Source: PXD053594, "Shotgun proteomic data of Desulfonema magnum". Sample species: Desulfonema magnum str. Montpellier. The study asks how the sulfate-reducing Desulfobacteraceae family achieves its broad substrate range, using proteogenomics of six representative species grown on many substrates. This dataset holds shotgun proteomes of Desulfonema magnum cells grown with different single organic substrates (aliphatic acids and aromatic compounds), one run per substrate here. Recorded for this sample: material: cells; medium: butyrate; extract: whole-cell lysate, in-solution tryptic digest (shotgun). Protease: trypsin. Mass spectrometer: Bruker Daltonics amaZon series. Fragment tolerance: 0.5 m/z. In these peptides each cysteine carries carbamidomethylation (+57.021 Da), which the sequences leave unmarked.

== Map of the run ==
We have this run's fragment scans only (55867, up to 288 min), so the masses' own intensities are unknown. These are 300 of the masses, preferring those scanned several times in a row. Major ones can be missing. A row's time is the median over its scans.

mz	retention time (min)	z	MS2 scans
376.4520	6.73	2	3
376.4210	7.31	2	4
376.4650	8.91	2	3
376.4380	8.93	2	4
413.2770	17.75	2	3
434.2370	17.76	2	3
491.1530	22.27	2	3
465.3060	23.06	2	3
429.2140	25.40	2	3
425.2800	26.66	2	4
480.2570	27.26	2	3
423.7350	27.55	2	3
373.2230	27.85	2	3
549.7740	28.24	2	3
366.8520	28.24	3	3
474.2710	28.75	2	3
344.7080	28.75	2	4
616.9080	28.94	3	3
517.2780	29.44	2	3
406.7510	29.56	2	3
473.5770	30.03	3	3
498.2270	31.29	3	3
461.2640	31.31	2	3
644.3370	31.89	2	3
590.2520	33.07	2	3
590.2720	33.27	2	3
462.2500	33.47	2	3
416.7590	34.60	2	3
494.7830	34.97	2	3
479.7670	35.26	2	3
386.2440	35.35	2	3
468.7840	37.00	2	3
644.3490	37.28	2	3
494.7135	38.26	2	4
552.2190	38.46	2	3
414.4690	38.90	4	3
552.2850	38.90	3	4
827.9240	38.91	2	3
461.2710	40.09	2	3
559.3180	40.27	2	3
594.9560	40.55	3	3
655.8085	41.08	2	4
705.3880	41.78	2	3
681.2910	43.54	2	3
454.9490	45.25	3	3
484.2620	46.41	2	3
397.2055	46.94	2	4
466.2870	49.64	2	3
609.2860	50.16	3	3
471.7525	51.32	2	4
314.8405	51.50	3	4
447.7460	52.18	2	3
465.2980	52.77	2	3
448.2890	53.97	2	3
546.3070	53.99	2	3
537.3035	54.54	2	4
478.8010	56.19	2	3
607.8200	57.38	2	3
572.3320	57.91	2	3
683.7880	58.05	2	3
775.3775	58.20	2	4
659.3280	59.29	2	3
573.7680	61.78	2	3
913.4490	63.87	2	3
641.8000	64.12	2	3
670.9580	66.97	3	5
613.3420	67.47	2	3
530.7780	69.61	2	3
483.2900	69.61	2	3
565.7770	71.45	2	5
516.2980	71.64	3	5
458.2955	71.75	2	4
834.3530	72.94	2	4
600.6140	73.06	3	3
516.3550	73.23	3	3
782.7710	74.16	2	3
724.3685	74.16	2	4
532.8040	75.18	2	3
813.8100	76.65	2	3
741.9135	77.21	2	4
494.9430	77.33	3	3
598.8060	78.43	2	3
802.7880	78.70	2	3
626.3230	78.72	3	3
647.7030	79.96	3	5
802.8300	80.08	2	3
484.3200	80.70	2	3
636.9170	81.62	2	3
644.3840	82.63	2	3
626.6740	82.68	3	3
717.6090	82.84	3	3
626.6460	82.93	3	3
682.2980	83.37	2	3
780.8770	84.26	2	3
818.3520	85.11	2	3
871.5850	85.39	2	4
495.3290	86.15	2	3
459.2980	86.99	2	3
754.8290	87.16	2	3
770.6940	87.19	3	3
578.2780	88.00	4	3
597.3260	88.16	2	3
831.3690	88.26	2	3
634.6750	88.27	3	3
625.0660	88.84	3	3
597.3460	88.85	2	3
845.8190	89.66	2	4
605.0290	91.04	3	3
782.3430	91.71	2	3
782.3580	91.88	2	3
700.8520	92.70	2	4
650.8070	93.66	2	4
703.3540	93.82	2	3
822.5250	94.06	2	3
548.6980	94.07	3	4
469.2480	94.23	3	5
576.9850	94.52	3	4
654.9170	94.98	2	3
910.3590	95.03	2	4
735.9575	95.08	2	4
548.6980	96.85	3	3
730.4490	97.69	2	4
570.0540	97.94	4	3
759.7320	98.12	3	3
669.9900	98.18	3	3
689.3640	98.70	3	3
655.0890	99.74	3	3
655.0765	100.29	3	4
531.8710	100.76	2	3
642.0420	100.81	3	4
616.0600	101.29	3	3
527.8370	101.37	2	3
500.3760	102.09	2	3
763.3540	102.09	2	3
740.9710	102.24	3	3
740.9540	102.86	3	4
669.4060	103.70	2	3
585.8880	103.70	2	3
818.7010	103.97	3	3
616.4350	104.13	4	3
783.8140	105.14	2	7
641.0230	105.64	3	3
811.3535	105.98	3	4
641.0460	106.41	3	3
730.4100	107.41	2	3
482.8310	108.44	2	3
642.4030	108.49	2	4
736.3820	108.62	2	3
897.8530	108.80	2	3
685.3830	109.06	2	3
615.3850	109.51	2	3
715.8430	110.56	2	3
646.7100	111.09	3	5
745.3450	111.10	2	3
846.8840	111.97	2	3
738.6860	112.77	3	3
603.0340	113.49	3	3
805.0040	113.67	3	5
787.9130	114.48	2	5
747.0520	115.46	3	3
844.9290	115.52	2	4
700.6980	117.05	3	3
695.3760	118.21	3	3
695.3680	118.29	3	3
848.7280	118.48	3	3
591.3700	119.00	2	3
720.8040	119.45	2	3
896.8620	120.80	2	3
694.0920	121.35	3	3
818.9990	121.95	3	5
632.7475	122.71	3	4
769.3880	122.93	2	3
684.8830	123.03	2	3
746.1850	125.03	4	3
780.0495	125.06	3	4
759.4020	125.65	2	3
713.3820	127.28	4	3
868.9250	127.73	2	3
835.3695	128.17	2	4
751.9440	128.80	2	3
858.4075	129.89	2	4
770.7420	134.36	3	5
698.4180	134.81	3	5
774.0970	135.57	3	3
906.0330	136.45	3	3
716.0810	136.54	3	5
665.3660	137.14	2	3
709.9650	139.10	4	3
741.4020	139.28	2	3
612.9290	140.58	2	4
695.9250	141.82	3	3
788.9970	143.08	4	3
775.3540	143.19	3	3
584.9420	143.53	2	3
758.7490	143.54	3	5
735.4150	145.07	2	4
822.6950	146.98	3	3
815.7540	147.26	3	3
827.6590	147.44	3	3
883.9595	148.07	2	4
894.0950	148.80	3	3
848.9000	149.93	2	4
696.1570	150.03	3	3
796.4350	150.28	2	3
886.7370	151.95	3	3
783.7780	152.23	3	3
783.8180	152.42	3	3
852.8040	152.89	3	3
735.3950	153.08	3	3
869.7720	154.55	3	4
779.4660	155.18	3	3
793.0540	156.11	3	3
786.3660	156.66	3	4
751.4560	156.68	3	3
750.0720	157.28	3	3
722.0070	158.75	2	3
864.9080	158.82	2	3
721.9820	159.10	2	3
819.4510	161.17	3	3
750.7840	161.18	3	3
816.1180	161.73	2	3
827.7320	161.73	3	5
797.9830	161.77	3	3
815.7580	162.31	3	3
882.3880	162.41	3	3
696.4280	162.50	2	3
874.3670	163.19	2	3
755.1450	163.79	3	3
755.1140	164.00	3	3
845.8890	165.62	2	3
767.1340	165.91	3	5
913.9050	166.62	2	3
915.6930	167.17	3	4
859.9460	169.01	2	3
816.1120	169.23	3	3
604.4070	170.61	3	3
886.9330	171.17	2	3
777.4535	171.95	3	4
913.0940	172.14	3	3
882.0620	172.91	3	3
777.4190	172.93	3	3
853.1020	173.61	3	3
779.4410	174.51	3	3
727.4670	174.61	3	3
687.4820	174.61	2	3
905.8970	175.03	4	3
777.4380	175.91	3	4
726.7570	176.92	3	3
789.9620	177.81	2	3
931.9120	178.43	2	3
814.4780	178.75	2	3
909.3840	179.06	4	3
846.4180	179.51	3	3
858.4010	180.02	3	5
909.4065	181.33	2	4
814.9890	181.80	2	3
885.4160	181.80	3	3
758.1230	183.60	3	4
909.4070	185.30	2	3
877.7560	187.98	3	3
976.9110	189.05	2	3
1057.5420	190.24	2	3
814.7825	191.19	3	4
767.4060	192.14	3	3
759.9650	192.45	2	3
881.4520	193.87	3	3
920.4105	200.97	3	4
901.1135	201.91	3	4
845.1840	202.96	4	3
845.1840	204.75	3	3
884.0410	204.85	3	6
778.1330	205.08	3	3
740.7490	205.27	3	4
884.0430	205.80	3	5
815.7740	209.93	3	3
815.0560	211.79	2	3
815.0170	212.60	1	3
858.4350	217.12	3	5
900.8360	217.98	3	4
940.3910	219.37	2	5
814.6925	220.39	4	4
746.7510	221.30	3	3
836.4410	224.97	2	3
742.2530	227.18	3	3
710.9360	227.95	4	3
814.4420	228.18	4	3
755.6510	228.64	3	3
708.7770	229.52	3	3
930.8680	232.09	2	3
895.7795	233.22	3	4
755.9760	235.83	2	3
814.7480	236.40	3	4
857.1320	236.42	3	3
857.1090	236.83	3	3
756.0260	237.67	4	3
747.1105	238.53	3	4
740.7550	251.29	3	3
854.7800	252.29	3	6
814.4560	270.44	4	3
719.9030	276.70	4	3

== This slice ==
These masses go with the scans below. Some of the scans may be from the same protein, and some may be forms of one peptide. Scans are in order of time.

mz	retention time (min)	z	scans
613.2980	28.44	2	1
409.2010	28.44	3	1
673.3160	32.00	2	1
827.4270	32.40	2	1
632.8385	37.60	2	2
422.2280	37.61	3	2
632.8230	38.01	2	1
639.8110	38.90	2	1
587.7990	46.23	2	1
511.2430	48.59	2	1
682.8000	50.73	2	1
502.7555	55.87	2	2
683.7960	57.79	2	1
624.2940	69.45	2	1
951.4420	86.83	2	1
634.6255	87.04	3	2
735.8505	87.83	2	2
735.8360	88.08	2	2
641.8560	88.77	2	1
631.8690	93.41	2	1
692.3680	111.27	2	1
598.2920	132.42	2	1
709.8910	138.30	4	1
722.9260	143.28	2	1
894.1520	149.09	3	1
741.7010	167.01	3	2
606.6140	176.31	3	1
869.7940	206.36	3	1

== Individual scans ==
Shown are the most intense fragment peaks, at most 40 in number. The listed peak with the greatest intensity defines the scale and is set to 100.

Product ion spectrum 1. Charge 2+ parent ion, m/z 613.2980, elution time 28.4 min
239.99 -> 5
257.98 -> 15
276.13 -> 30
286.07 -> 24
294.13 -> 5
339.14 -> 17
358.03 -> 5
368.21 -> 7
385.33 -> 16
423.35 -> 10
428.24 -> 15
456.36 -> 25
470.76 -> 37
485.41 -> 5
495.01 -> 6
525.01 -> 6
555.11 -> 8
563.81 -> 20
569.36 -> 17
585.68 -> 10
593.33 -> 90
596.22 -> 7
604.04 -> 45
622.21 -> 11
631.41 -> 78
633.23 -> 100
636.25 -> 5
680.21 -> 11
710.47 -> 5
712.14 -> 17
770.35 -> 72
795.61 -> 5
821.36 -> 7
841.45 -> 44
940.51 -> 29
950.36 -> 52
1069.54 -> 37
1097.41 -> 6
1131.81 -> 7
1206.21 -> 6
Peptide call: VGEVAHPMEEK (near certain, 99%)
From: Desulfoferrodoxin (dfx, A0A975BW55)
Interpreted peaks: y2+ +EK at 276.13, y5+ +PME at 633.23, y6+ +H at 770.35, y7+ +A at 841.45, y8+ +V at 940.51, y8++ at 470.76, y9+ +E at 1069.54, y10++ +G at 563.81, b3+ +VGE at 286.07, b4+ +V at 385.33, b5+ +A at 456.36, b6+ +H at 593.33, b8+ +PM at 821.36, b9+ +E at 950.36, b4-NH3+ at 368.21, a5+ at 428.24, a3+ or y2-H2O+ at 257.98, precursor-H2O++ at 604.04

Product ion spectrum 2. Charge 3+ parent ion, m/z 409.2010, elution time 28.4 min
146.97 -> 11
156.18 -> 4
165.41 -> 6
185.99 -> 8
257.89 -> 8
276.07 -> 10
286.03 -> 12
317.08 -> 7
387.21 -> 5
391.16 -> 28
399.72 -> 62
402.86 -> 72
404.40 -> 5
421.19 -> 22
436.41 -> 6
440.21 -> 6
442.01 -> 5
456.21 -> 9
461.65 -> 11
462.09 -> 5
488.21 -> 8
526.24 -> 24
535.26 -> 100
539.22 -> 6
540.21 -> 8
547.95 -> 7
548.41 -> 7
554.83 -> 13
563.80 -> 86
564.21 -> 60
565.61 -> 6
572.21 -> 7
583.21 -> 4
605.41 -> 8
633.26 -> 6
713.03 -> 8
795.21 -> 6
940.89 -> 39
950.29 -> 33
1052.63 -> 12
Same neutral mass as scan 1, at another charge and at about the same time. Shared peaks include scan 1's b3+, b5+, b9+, y2+, y5+ and y10++.
Peptide call: VGEVAHPMEEK (near certain, 99%)
From: Desulfoferrodoxin (dfx, A0A975BW55)
Interpreted peaks: y1+ +K at 146.97, y2+ +E at 276.07, y5+ +PME at 633.26, y5++ at 317.08, y7++ +AH at 421.19, y9++ +EV at 535.26, y10++ +G at 563.80, b3+ +VGE at 286.03, b5+ +VA at 456.21, b9+ at 950.29, b10++ +E at 540.21, y3-H2O+ at 387.21, y8-H2O++ at 461.65, y9-H2O++ at 526.24, y10-H2O++ at 554.83

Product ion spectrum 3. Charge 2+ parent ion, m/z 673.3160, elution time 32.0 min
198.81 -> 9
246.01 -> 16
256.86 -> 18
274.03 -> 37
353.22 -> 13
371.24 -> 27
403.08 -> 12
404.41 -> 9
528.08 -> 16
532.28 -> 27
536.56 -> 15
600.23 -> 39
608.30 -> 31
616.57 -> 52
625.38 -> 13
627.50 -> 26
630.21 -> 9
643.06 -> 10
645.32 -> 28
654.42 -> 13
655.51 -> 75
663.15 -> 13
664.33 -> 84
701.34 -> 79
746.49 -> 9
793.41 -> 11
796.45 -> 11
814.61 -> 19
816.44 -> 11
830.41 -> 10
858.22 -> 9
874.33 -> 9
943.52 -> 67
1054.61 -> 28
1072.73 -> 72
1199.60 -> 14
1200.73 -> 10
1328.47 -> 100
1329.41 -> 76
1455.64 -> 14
Peptide call: LCEELTQTSHK (near certain, 99%)
From: Chaperone protein DnaK (dnaK, A0A975BRW0)
Interpreted peaks: y3+ +SHK at 371.24, y5+ +QT at 600.23, y6+ +T at 701.34, y7+ +L at 814.61, y8+ +E at 943.52, y9+ +E at 1072.73, y10++ +C at 616.57, b2+ +LC at 274.03, b3+ +E at 403.08, b4+ +E at 532.28, b5+ +L at 645.32, b6+ +T at 746.49, b7+ +Q at 874.33, b10+ +TSH at 1199.60, y3-H2O+ at 353.22, y7-H2O+ at 796.45, y9-H2O+ at 1054.61, precursor-H2O++ at 664.33, b10+ isotope at 1200.73

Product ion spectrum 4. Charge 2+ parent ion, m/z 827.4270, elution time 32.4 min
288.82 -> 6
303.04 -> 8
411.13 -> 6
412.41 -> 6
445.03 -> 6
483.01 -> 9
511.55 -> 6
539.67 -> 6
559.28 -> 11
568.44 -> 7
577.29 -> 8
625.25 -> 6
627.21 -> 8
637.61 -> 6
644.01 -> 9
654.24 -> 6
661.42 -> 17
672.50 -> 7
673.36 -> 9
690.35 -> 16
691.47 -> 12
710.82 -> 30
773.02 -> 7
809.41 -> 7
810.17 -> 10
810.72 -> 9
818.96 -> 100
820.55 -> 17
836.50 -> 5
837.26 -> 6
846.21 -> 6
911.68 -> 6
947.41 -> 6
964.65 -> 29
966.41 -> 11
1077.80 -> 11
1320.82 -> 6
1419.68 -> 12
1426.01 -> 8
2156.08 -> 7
Peptide call: AYVGGELKPNGGAHAGR (near certain, 99%)
From: Sulfite reductase, dissimilatory-type, subunit alpha (dsrA, A0A975GRQ8)
Interpreted peaks: y3+ +AGR at 303.04, y5+ +AH at 511.55, y6+ +G at 568.44, y7+ +G at 625.25, y9+ +PN at 836.50, y10+ +K at 964.65, y10++ at 483.01, y11+ +L at 1077.80, y11++ at 539.67, y14+ +GGE at 1320.82, y15+ +V at 1419.68, y15++ at 710.82, b6+ at 577.29, b7+ +L at 690.35, y10-NH3+ at 947.41, b6-H2O+ at 559.28, b7-H2O+ at 672.50, b7-NH3+ at 673.36

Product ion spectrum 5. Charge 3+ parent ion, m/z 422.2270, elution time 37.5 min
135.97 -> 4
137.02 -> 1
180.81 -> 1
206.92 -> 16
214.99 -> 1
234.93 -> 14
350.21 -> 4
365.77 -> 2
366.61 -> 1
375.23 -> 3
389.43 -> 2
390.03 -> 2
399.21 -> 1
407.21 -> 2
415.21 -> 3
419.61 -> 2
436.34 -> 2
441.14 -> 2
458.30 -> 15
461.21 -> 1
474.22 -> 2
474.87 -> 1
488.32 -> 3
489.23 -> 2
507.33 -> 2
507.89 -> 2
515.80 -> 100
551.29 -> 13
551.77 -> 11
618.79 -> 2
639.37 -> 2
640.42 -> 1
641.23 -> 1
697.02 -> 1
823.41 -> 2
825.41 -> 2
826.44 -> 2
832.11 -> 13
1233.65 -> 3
Peptide call: YADGKLEINNK (near certain, 99%)
From: Sulfite reductase, dissimilatory-type, subunit alpha (dsrA, A0A975GRQ8)
Interpreted peaks: y3+ +NNK at 375.23, y4+ +I at 488.32, y8++ at 458.30, y9++ +D at 515.80, b3+ +YAD at 350.21, b4+ +G at 407.21

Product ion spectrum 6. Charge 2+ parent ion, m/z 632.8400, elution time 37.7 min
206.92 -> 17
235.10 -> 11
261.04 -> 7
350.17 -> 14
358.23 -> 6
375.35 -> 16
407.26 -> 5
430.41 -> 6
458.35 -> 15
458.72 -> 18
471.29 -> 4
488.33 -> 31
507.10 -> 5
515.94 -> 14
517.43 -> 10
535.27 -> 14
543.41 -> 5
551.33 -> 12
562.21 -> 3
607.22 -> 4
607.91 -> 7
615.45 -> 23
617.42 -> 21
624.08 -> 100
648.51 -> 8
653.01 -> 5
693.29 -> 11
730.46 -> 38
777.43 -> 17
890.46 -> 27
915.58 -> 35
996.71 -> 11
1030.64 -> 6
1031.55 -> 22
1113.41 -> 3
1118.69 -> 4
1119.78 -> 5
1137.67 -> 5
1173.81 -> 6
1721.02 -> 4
Same neutral mass as scan 5, at another charge and at about the same time. The peaks in common include scan 5's b3+, b4+, y3+, y4+, y8++ and y9++.
Peptide call: YADGKLEINNK (near certain, 99%)
From: Sulfite reductase, dissimilatory-type, subunit alpha (dsrA, A0A975GRQ8)
Interpreted peaks: y2+ +NK at 261.04, y3+ +N at 375.35, y4+ +I at 488.33, y5+ +E at 617.42, y6+ +L at 730.46, y8+ +GK at 915.58, y8++ at 458.72, y9+ +D at 1030.64, y9++ at 515.94, y10++ +A at 551.33, b2+ +YA at 235.10, b3+ +D at 350.17, b4+ +G at 407.26, b5+ +K at 535.27, b6+ +L at 648.51, b7+ +E at 777.43, b8+ +I at 890.46, b10+ +NN at 1118.69, y3-NH3+ at 358.23, y4-NH3+ at 471.29, b5-H2O+ at 517.43, precursor-H2O++ at 624.08

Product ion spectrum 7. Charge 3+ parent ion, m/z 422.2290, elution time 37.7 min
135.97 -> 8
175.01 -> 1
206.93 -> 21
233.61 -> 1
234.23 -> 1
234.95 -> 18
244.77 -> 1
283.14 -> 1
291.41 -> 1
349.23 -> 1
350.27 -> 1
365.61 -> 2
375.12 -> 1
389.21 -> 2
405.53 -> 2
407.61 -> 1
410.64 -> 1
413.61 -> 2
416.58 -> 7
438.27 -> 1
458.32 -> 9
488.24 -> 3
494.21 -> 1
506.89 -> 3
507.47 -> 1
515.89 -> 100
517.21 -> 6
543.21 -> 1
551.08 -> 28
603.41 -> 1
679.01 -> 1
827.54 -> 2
Same neutral mass as scan 6, in a different charge state and at about the same time. The peaks in common include that scan's b2+, y4+, y8++ and y9++.
Peptide call: YADGKLEINNK (near certain, 99%)
From: Sulfite reductase, dissimilatory-type, subunit alpha (dsrA, A0A975GRQ8)
Interpreted peaks: y4+ at 488.24, y8++ at 458.32, y9++ +D at 515.89, b2+ +YA at 234.95, y9-H2O++ at 506.89, b5-H2O+ at 517.21, a2+ at 206.93, precursor-H2O+++ at 416.58, imm. Y at 135.97

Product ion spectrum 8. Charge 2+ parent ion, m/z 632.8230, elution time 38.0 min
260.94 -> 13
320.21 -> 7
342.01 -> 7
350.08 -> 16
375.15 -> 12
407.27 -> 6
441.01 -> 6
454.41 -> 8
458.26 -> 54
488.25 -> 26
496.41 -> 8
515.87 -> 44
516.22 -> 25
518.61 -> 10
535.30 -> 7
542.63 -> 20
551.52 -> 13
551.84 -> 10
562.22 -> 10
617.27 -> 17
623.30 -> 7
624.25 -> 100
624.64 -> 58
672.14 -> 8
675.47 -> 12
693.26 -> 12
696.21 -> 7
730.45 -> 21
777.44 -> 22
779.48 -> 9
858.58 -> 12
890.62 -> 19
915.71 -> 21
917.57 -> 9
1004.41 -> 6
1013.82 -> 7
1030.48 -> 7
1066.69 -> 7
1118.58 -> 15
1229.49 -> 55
The same neutral mass as scan 5, in a different charge state. The peaks in common include that scan's b3+, b4+, y3+, y4+, y8++ and y9++.
Peptide call: YADGKLEINNK (near certain, 99%)
From: Sulfite reductase, dissimilatory-type, subunit alpha (dsrA, A0A975GRQ8)
Interpreted peaks: y2+ +NK at 260.94, y3+ +N at 375.15, y4+ +I at 488.25, y5+ +E at 617.27, y6+ +L at 730.45, y7+ +K at 858.58, y8+ +G at 915.71, y8++ at 458.26, y9+ +D at 1030.48, y9++ at 515.87, y10++ +A at 551.52, b3+ +YAD at 350.08, b4+ +G at 407.27, b5+ +K at 535.30, b7+ +LE at 777.44, b8+ +I at 890.62, b9+ +N at 1004.41, b10+ +N at 1118.58, precursor-H2O++ at 624.25

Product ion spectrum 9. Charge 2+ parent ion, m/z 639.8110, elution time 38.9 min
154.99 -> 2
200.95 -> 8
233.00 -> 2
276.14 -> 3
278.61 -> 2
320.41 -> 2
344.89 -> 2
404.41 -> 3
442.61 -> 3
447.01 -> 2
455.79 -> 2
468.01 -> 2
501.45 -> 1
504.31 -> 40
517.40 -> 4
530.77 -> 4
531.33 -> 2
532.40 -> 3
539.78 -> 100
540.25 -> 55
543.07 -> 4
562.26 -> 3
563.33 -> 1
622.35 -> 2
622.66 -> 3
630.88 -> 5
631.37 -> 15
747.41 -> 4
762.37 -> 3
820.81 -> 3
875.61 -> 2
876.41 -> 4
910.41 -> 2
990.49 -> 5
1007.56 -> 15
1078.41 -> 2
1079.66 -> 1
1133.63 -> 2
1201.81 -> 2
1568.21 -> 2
Peptide call: AEAPYDDIKEK (near certain, 99%)
From: Sulfite reductase, dissimilatory-type, subunit alpha (dsrA, A0A975GRQ8)
Interpreted peaks: y2+ +EK at 276.14, y3+ +K at 404.41, y4+ +I at 517.40, y6+ +DD at 747.41, y7+ +Y at 910.41, y8+ +P at 1007.56, y8++ at 504.31, y9+ +A at 1078.41, y9++ at 539.78, b2+ +AE at 200.95, b5+ +APY at 532.40, b7+ +DD at 762.37, y8-NH3+ at 990.49, precursor-H2O++ at 630.88

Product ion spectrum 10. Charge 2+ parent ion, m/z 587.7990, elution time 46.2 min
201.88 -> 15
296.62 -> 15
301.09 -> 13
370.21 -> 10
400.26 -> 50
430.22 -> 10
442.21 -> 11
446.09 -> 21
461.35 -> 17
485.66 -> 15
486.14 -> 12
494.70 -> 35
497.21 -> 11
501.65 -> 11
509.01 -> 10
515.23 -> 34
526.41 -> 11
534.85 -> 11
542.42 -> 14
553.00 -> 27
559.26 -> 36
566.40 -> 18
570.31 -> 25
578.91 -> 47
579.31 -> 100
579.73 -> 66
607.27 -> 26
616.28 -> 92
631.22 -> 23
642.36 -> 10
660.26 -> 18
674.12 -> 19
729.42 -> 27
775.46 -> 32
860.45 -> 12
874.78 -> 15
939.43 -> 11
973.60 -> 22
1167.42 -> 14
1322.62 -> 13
Peptide call: VSQMITDPQR (near certain, 99%)
From: Tryptophan--tRNA ligase (trpS, A0A975BRV1)
Interpreted peaks: y3+ +PQR at 400.26, y4+ +D at 515.23, y5+ +T at 616.28, y6+ +I at 729.42, y7+ +M at 860.45, y8++ +Q at 494.70, b4+ at 446.09, b5+ +I at 559.26, b6+ +T at 660.26, b7+ +D at 775.46, y4-H2O+ at 497.21, b6-H2O+ at 642.36, precursor-H2O++ at 578.91, precursor-NH3++ at 579.73

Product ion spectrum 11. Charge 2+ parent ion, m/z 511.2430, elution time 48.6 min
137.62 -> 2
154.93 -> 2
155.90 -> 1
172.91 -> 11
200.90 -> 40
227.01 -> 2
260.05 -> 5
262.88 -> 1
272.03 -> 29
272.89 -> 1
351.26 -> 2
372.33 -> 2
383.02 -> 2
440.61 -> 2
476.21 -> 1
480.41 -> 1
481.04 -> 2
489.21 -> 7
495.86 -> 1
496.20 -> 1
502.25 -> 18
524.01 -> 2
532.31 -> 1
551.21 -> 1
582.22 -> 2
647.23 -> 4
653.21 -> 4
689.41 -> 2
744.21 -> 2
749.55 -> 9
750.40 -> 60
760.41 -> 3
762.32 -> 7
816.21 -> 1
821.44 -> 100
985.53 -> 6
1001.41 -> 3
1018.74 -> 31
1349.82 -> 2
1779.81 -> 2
Compared with scan 9, the neutral mass is about 257.14 Da lighter. The peaks in common include that scan's b2+ and b7+. Moved by the same mass: that scan's y4+ to 260.05 (y2+ here), y7+ to 653.21 (y5+ here), y8+ to 750.40 (y6+ here), y9+ to 821.44 (y7+ here).
Peptide call: AEAPYDDIK (near certain, 99%)
From: Sulfite reductase, dissimilatory-type, subunit alpha (dsrA, A0A975GRQ8)
Interpreted peaks: y2+ +IK at 260.05, y5+ +YDD at 653.21, y6+ +P at 750.40, y7+ +A at 821.44, b2+ +AE at 200.90, b3+ +A at 272.03, b6+ +PYD at 647.23, b7+ +D at 762.32, b7-H2O+ at 744.21, a2+ at 172.91, precursor-H2O++ at 502.25

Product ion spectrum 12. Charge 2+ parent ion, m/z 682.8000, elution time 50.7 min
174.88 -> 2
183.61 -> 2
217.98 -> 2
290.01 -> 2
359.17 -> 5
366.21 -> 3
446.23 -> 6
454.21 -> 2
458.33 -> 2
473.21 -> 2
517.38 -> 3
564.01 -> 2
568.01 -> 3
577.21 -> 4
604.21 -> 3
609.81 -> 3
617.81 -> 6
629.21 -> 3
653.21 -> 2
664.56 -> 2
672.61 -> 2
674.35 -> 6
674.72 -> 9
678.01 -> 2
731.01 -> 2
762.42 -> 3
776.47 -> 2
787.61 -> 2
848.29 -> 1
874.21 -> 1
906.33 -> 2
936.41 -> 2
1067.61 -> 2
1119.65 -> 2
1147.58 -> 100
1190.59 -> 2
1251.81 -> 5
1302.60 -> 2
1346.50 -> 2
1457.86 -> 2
Peptide call: GCPNCCVASIAR (near certain, 99%)
From: Sulfite reductase, dissimilatory-type, subunit alpha (dsrA, A0A975GRQ8)
Interpreted peaks: y3+ +IAR at 359.17, y4+ +S at 446.23, y5+ +A at 517.38, y10+ at 1147.58, b7+ at 848.29, precursor-NH3++ at 674.72

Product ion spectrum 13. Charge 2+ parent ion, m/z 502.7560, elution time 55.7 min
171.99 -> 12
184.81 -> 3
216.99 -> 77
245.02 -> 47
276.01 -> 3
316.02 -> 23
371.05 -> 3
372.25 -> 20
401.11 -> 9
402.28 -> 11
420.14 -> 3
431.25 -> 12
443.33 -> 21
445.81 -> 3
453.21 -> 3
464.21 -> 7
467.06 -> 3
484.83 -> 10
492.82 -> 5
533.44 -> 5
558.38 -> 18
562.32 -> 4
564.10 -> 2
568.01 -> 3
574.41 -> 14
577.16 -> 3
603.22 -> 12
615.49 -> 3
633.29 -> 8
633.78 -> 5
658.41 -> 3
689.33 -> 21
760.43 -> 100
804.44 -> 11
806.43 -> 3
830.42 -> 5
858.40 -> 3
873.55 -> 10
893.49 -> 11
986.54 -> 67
Peptide call: MIADMAPGAK (near certain, 99%)
From: Pterin-binding domain-containing protein (dnm_013350, A0A975BHW6)
Interpreted peaks: y4+ at 372.25, y5+ +A at 443.33, y6+ +M at 574.41, y7+ +D at 689.33, y8+ +A at 760.43, y9+ +I at 873.55, b2+ +MI at 245.02, b3+ +A at 316.02, b4+ +D at 431.25, b5+ +M at 562.32, b6+ +A at 633.29, b9+ +PGA at 858.40, a2+ at 216.99, a9+ at 830.42

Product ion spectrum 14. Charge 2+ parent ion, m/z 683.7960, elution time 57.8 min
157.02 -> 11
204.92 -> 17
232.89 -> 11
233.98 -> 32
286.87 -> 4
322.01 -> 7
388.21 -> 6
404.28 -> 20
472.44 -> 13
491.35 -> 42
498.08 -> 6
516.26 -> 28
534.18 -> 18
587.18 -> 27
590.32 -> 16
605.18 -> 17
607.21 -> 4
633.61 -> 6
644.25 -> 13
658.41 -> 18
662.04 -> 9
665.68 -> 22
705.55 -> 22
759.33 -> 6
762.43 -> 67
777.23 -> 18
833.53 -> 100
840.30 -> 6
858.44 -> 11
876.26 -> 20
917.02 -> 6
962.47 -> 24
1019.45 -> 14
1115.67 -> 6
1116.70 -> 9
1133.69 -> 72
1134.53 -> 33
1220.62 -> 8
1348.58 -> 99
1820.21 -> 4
Peptide call: TMDGEAGDVSGLSK (near certain, 99%)
From: Pterin-binding domain-containing protein (dnm_013350, A0A975BHW6)
Interpreted peaks: y2+ +SK at 233.98, y4+ +GL at 404.28, y5+ +S at 491.35, y6+ +V at 590.32, y7+ +D at 705.55, y8+ +G at 762.43, y9+ +A at 833.53, y10+ +E at 962.47, y11+ +G at 1019.45, y12+ +D at 1134.53, y13++ +M at 633.61, b2+ +TM at 232.89, b5+ +DGE at 534.18, b6+ +A at 605.18, b8+ +GD at 777.23, b9+ +V at 876.26, b13+ at 1220.62, b4-NH3+ at 388.21, b5-H2O+ at 516.26, b6-H2O+ at 587.18, b7-H2O+ at 644.25, b8-H2O+ at 759.33, b9-H2O+ at 858.44

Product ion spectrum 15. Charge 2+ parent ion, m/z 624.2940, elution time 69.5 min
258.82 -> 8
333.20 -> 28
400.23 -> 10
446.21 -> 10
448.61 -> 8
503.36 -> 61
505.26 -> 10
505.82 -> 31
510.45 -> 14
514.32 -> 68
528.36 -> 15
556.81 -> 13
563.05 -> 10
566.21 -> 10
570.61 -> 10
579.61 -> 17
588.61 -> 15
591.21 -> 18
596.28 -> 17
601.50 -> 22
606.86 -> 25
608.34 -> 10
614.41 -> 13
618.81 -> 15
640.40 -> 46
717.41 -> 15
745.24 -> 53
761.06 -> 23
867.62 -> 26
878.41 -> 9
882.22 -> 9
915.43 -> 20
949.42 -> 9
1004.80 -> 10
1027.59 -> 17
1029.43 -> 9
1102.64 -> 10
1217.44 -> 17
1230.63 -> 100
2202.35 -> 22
Peptide call: GYCNLHGLWK (near certain, 99%)
From: Desulfoferrodoxin (dfx, A0A975BW55)
Interpreted peaks: y2+ +WK at 333.20, y3+ +L at 446.21, y4+ +G at 503.36, y5+ +H at 640.40, y7+ +NL at 867.62, y8+ +C at 1027.59, y8++ at 514.32, y9++ +Y at 596.28, b5+ at 608.34, b6+ +H at 745.24, b8+ +GL at 915.43, b5-NH3+ at 591.21, a6+ at 717.41

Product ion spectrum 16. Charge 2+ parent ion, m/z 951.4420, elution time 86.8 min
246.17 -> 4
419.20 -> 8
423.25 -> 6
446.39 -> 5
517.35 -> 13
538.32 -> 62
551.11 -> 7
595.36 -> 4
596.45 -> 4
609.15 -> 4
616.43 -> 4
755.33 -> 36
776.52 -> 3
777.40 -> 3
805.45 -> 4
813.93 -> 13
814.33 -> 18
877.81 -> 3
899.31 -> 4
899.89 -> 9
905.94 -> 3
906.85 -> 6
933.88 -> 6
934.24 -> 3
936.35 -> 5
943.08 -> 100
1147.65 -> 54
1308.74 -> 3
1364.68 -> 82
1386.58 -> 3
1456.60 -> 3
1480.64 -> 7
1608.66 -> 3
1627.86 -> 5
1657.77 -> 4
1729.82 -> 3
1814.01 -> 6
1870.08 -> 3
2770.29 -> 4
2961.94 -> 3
Against scan 12, this peptide measures about 537.28 Da heavier. The peaks in common include scan 12's y4+, y5+ and y10+.
Peptide call: FKFDGCPNCCVASIAR (near certain, 99%)
From: Sulfite reductase, dissimilatory-type, subunit alpha (dsrA, A0A975GRQ8)
Interpreted peaks: y2+ +AR at 246.17, y4+ +SI at 446.39, y5+ +A at 517.35, y6+ +V at 616.43, y7+ +C at 776.52, y8+ +C at 936.35, y10+ +PN at 1147.65, y12+ +GC at 1364.68, y14++ +FD at 814.33, y15++ +K at 877.81, b3+ +FKF at 423.25, b4+ +D at 538.32, b5+ +G at 595.36, b6+ +C at 755.33, b12+ at 1456.60, y14-H2O+ at 1608.66

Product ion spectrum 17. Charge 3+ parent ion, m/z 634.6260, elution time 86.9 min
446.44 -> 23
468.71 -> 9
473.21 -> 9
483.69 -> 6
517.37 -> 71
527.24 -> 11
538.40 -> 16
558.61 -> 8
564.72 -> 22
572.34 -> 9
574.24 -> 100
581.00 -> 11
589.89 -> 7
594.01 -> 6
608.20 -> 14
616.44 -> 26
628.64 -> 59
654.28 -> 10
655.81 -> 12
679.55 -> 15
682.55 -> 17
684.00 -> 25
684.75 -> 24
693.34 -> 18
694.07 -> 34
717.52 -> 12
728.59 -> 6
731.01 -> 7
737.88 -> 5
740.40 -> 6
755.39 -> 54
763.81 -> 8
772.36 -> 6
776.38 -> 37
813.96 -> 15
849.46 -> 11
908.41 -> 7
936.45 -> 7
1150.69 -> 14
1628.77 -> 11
The same neutral mass as scan 16, in a different charge state and at about the same time. Shared peaks include that scan's b4+, b6+, y4+, y5+, y6+, y7+, y8+ and y14++.
Peptide call: FKFDGCPNCCVASIAR (near certain, 99%)
From: Sulfite reductase, dissimilatory-type, subunit alpha (dsrA, A0A975GRQ8)
Interpreted peaks: y4+ at 446.44, y5+ +A at 517.37, y6+ +V at 616.44, y7+ +C at 776.38, y8+ +C at 936.45, y8++ at 468.71, y10++ +PN at 574.24, y11++ +C at 654.28, y13++ +DG at 740.40, y14++ +F at 813.96, b4+ at 538.40, b6+ +GC at 755.39, b8++ +PN at 483.69, b11++ +CCV at 693.34, b13++ +AS at 772.36, a14+ at 1628.77, b11-H2O++ or b11-NH3++ at 684.75, precursor-H2O+++ at 628.64

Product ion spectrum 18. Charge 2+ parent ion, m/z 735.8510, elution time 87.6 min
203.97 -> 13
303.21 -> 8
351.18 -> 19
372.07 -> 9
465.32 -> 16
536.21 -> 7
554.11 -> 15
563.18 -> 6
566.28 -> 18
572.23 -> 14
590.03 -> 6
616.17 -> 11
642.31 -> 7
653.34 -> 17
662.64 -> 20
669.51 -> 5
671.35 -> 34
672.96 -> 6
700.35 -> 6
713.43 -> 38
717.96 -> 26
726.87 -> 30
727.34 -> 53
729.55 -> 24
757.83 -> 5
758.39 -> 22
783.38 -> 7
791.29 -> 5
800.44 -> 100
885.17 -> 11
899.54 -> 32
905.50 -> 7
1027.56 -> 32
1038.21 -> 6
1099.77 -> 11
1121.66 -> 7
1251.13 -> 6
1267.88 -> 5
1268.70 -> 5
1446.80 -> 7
Peptide call: AGQDAEVSFTNFGK (near certain, 99%)
From: ATP synthase gamma chain (atpG, A0A975BWY2)
Interpreted peaks: y3+ +FGK at 351.18, y4+ +N at 465.32, y5+ +T at 566.28, y6+ +F at 713.43, y7+ +S at 800.44, y8+ +V at 899.54, y10+ +AE at 1099.77, y13++ +GQD at 700.35, b4+ at 372.07, b6+ +AE at 572.23, b7+ +V at 671.35, b8+ +S at 758.39, b9+ +F at 905.50, y7-NH3+ at 783.38, b7-H2O+ at 653.34, precursor-H2O++ at 726.87

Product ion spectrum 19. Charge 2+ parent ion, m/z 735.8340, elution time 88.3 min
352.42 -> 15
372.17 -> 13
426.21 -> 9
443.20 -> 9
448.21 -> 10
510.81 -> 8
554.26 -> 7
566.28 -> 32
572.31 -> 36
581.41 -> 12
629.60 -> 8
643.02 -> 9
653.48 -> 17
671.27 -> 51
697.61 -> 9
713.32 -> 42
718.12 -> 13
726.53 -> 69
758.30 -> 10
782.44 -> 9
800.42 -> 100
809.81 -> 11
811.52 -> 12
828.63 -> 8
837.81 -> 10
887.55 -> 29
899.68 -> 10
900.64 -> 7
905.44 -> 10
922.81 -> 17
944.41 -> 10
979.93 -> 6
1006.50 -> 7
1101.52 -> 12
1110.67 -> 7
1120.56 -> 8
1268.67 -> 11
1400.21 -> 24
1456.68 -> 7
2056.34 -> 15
The same precursor as scan 18. Shared peaks include scan 18's b6+, b7+, b8+, b9+, y5+, y6+, y7+ and y8+.
Peptide call: AGQDAEVSFTNFGK (near certain, 99%)
From: ATP synthase gamma chain (atpG, A0A975BWY2)
Interpreted peaks: y5+ at 566.28, y6+ +F at 713.32, y7+ +S at 800.42, y8+ +V at 899.68, b4+ at 372.17, b5+ +A at 443.20, b6+ +E at 572.31, b7+ +V at 671.27, b8+ +S at 758.30, b9+ +F at 905.44, b10+ +T at 1006.50, b11+ +N at 1120.56, y4-NH3+ at 448.21, y7-H2O+ at 782.44, b5-NH3+ at 426.21, b6-H2O+ at 554.26, b7-H2O+ at 653.48, b9-H2O+ at 887.55, precursor-H2O++ at 726.53, y8+ isotope at 900.64

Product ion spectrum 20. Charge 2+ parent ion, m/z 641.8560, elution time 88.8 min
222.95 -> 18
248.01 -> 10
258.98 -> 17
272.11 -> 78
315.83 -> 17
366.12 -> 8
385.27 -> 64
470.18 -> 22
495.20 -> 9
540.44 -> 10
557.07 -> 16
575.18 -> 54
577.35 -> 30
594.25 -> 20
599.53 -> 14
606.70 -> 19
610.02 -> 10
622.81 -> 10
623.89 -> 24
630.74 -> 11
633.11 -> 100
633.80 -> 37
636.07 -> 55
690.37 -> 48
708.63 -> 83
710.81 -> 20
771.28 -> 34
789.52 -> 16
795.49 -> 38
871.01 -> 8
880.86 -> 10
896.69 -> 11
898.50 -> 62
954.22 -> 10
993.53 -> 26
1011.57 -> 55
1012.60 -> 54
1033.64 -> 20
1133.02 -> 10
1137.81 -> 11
Peptide call: AGEETSPLLIPR (near certain, 99%)
From: ATP synthase gamma chain (atpG, A0A975BWY2)
Interpreted peaks: y2+ +PR at 272.11, y3+ +I at 385.27, y6+ +PLL at 708.63, y7+ +S at 795.49, y8+ +T at 896.69, y11++ +GEE at 606.70, b6+ at 575.18, b9+ +PLL at 898.50, b10+ +I at 1011.57, b5-H2O+ at 470.18, b10-H2O+ at 993.53, precursor-H2O++ at 633.11, precursor-NH3++ at 633.80

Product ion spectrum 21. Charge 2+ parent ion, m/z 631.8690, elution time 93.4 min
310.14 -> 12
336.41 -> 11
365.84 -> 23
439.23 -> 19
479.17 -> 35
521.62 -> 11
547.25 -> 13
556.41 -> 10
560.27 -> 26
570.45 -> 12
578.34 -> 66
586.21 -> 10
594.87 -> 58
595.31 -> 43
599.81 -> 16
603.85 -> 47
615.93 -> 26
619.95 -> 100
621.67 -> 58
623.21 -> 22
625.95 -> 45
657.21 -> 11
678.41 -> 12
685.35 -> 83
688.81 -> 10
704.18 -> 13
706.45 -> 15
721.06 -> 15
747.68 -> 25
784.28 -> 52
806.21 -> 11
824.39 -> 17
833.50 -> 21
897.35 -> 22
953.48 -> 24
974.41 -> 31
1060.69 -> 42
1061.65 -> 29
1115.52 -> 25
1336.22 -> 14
Peptide call: no reliable match

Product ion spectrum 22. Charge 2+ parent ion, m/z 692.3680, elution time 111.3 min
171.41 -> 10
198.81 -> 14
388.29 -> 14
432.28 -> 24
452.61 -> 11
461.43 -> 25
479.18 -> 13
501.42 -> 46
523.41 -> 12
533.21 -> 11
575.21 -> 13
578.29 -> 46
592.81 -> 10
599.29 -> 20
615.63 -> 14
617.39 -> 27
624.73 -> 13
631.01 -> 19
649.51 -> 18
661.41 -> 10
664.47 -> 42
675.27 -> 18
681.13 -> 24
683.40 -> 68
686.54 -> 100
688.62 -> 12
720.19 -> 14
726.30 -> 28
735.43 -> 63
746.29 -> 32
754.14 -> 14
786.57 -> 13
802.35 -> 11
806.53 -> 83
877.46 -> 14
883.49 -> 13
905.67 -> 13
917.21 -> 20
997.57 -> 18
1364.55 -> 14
Peptide call: YGEEVAAYIQLK (near certain, 99%)
From: AMP binding domains-containing protein (dnm_037090, A0A975GNE0)
Interpreted peaks: y3+ +QLK at 388.29, y4+ +I at 501.42, y5+ +Y at 664.47, y6+ +A at 735.43, y7+ +A at 806.53, y8+ +V at 905.67, b4+ at 479.18, b5+ +V at 578.29, b8+ +AAY at 883.49, precursor-H2O++ at 683.40

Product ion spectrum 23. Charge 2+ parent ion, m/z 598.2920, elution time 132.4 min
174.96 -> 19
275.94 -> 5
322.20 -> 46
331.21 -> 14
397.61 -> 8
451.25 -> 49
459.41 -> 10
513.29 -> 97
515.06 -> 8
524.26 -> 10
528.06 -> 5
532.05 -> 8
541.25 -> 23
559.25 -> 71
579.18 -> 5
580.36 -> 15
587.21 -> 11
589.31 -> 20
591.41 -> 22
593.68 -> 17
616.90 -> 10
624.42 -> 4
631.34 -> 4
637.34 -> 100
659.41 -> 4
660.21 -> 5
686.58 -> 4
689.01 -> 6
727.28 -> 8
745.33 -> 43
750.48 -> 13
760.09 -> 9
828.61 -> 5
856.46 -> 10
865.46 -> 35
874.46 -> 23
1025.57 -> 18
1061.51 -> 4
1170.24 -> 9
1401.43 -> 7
Peptide call: GLCDLWEFR (near certain, 99%)
From: Sulfite reductase, dissimilatory-type, subunit alpha (dsrA, A0A975GRQ8)
Interpreted peaks: y1+ +R at 174.96, y2+ +F at 322.20, y3+ +E at 451.25, y4+ +W at 637.34, y5+ +L at 750.48, y6+ +D at 865.46, y7+ +C at 1025.57, y7++ at 513.29, b3+ +GLC at 331.21, b5+ +DL at 559.25, b6+ +W at 745.33, b7+ +E at 874.46, b5-H2O+ at 541.25, b6-H2O+ at 727.28, b7-H2O+ at 856.46, precursor-H2O++ at 589.31

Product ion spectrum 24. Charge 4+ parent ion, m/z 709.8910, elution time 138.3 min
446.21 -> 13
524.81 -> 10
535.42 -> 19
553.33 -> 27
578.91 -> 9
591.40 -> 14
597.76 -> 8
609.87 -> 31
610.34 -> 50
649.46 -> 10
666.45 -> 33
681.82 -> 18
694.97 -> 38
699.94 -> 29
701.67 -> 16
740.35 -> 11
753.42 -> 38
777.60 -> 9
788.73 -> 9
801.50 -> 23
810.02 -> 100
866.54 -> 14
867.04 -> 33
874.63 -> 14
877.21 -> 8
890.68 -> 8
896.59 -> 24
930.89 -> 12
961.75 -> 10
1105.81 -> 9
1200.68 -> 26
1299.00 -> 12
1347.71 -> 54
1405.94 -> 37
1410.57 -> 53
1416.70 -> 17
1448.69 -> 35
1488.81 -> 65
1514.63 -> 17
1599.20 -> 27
Peptide call: AKHETPLLSQLETGPWPSFVSDIKR (very likely, 90%)
From: Sulfite reductase, dissimilatory-type, subunit alpha (dsrA, A0A975GRQ8)
Interpreted peaks: y9++ at 524.81, y11++ +PW at 666.45, y12++ +G at 694.97, y14++ +ET at 810.02, y15++ +L at 866.54, y16++ +Q at 930.89, b7+ at 777.60, b8+ +L at 890.68, b8++ at 446.21, b10+ +SQ at 1105.81, b10++ at 553.33, b11++ +L at 610.34, b12+ +E at 1347.71, b13+ +T at 1448.69, b14++ +G at 753.42, b11-H2O+ at 1200.68

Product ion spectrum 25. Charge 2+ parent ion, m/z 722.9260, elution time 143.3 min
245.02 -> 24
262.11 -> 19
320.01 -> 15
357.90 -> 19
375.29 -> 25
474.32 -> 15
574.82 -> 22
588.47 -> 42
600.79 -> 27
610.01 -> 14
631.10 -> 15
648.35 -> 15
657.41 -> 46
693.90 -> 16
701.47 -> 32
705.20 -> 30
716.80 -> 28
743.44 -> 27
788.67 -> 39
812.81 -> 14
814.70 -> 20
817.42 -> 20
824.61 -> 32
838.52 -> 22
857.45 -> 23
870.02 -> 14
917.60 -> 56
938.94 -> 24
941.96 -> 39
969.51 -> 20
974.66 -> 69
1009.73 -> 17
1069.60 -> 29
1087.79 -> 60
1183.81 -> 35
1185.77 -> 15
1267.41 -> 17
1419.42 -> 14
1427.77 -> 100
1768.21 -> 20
Peptide call: MLLIGESLNVISR (near certain, 99%)
From: Pterin-binding domain-containing protein (dnm_013350, A0A975BHW6)
Interpreted peaks: y2+ +SR at 262.11, y3+ +I at 375.29, y4+ +V at 474.32, y5+ +N at 588.47, y6+ +L at 701.47, y7+ +S at 788.67, y8+ +E at 917.60, y9+ +G at 974.66, y10+ +I at 1087.79, y11++ +L at 600.79, b6+ at 657.41, b8+ +SL at 857.45, b11+ +NVI at 1183.81, y10-H2O+ at 1069.60

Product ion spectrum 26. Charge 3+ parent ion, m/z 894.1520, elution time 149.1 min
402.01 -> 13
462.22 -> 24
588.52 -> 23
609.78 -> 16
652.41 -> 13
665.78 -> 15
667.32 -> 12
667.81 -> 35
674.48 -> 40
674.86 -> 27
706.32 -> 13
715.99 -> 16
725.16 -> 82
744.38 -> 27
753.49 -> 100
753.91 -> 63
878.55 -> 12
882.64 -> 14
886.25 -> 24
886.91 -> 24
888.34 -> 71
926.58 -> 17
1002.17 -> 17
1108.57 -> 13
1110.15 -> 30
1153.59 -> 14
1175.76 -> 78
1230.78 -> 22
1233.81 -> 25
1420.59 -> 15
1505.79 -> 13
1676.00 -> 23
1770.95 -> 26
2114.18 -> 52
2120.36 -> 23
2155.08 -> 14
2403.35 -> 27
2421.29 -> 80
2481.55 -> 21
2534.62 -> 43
Peptide call: AKHETPLLSQLETGPWPSFVSDIK (near certain, 99%)
From: Sulfite reductase, dissimilatory-type, subunit alpha (dsrA, A0A975GRQ8)
Interpreted peaks: y4+ at 462.22, y10+ at 1175.76, y10++ at 588.52, y12++ +TG at 667.81, y19+ at 2114.18, y20++ +T at 1108.57, y22+ +HE at 2481.55, b11++ at 609.78, b12++ +E at 674.48, b13++ +T at 725.16, b14+ +G at 1505.79, b14++ at 753.49, b19+ at 2120.36, b20++ +V at 1110.15, b21++ +S at 1153.59, b22+ +D at 2421.29, b23+ +I at 2534.62, b12-H2O++ at 665.78, b13-H2O++ at 715.99, b14-H2O++ at 744.38, b16-H2O+ at 1770.95, b16-H2O++ at 886.25, b22-H2O+ at 2403.35, b16-NH3++ or y16-H2O++ at 886.91, precursor-H2O+++ at 888.34

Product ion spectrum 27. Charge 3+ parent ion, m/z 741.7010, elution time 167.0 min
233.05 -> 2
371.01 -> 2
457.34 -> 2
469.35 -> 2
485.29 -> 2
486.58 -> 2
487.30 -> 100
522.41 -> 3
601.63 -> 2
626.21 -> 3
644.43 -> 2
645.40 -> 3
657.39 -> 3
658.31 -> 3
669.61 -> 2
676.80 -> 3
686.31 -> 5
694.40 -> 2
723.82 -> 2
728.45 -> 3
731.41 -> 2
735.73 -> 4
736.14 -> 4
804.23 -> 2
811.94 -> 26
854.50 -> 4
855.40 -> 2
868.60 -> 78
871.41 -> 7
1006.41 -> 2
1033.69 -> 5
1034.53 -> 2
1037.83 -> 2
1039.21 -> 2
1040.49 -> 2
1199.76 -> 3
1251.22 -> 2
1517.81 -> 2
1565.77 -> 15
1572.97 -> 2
Peptide call: AALCVELLYFANEAGIPNEK selected as M+1 (very likely, 85%)
From: Pterin-binding domain-containing protein (dnm_013350, A0A975BHW6)
Interpreted peaks: y4+ at 487.30, y6+ +GI at 657.39, y7+ +A at 728.45, y12++ at 676.80, y15++ +ELL at 854.50, b6+ at 644.43, b9+ +LLY at 1033.69, b14+ at 1565.77, b15++ +G at 811.94, b16++ +I at 868.60, y4-H2O+ at 469.35, precursor-H2O+++ at 735.73, b9+ isotope at 1034.53

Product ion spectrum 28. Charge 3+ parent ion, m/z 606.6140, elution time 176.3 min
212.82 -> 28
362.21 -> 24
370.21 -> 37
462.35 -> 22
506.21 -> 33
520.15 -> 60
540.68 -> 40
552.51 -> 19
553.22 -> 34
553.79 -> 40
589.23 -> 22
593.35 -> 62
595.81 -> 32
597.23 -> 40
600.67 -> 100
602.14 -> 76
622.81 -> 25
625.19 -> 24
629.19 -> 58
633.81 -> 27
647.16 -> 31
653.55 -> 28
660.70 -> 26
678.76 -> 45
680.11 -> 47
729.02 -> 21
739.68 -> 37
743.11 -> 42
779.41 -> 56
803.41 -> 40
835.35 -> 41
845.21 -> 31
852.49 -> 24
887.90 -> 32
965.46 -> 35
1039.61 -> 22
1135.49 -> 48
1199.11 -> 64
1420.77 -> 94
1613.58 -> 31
Peptide call: VIEPIWDWWMEEGK (near certain, 99%)
From: Sulfite reductase, dissimilatory-type, subunit alpha (dsrA, A0A975GRQ8)
Interpreted peaks: y4+ at 462.35, y5+ +M at 593.35, y6+ +W at 779.41, y7+ +W at 965.46, y8++ +D at 540.68, y9++ +W at 633.81, y12++ +EPI at 803.41, b5+ at 552.51, b8+ +WDW at 1039.61, b8++ at 520.15, b10++ +WM at 678.76, y9-H2O++ or y9-NH3++ at 625.19, precursor-H2O+++ at 600.67

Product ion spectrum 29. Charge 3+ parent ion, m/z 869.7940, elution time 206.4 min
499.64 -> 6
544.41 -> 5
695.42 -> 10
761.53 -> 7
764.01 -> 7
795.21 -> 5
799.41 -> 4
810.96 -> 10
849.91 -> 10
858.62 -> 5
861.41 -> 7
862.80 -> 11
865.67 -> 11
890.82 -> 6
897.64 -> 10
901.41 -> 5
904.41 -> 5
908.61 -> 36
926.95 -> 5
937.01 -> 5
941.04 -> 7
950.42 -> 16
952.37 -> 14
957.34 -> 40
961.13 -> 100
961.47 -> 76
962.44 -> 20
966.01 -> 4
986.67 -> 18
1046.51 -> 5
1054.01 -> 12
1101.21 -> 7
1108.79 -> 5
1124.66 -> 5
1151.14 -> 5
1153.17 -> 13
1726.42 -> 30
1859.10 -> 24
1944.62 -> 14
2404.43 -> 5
Peptide call: VLPDSELVDIVNNLVEYPVPVVGK (toss-up, 60%)
From: Glycine--tRNA ligase beta subunit (glyS, A0A975GQ35), if the peptide is right
Interpreted peaks: y7+ at 695.42, y8+ +Y at 858.62, y14++ at 764.01, b14++ at 761.53, b15++ +V at 810.96, b17++ +EY at 957.34, b21++ at 1153.17, b22+ +V at 2404.43, b9-H2O+ at 950.42

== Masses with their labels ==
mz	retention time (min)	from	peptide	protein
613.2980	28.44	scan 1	VGEVAHPMEEK	dfx
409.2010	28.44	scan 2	VGEVAHPMEEK	dfx
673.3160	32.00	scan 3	LCEELTQTSHK	dnaK
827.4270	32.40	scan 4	AYVGGELKPNGGAHAGR	dsrA
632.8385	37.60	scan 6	YADGKLEINNK	dsrA
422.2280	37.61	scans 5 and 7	YADGKLEINNK	dsrA
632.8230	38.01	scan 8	YADGKLEINNK	dsrA
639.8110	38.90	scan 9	AEAPYDDIKEK	dsrA
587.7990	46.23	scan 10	VSQMITDPQR	trpS
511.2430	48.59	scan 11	AEAPYDDIK	dsrA
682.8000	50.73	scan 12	GCPNCCVASIAR	dsrA
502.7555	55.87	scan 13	MIADMAPGAK	Pterin-binding domain-containing protein (A0A975BHW6)
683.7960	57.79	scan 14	TMDGEAGDVSGLSK	Pterin-binding domain-containing protein (A0A975BHW6)
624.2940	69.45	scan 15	GYCNLHGLWK	dfx
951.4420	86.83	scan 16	FKFDGCPNCCVASIAR	dsrA
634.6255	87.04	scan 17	FKFDGCPNCCVASIAR	dsrA
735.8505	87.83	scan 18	AGQDAEVSFTNFGK	atpG
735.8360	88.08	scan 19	AGQDAEVSFTNFGK	atpG
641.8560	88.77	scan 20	AGEETSPLLIPR	atpG
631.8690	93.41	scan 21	not assigned	-
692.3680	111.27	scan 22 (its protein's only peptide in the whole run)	YGEEVAAYIQLK	AMP binding domains-containing protein (A0A975GNE0) (rests on one peptide)
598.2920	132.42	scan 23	GLCDLWEFR	dsrA
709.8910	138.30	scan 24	AKHETPLLSQLETGPWPSFVSDIKR	dsrA
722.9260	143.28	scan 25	MLLIGESLNVISR	Pterin-binding domain-containing protein (A0A975BHW6)
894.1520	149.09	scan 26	AKHETPLLSQLETGPWPSFVSDIK	dsrA
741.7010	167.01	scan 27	AALCVELLYFANEAGIPNEK selected as M+1	Pterin-binding domain-containing protein (A0A975BHW6)
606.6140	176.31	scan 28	VIEPIWDWWMEEGK	dsrA
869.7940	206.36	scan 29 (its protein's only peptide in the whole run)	VLPDSELVDIVNNLVEYPVPVVGK (uncertain)	glyS, if the peptide is right (rests on one peptide)

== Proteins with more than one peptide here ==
- Scans 1, 2 and 15: 2 peptides of Desulfoferrodoxin (dfx, A0A975BW55). These scans cover residues 64-74 and 114-123 of its 124 residues.
- Scans 4, 5, 6, 7, 8, 9, 11, 12, 16, 17, 23, 24, 26 and 28: 10 peptides of Sulfite reductase, dissimilatory-type, subunit alpha (dsrA, A0A975GRQ8). These scans cover residues 2-26, 117-125, 216-231, 253-269, 291-301 and 351-375 of its 438 residues.
- Scans 13, 14, 25 and 27: 4 peptides of Pterin-binding domain-containing protein (dnm_013350, A0A975BHW6). These scans cover residues 1-13, 143-162, 188-197 and 260-273 of its 298 residues.
- Scans 18, 19 and 20: 2 peptides of ATP synthase gamma chain (atpG, A0A975BWY2). These scans cover residues 60-71 and 108-121 of its 297 residues.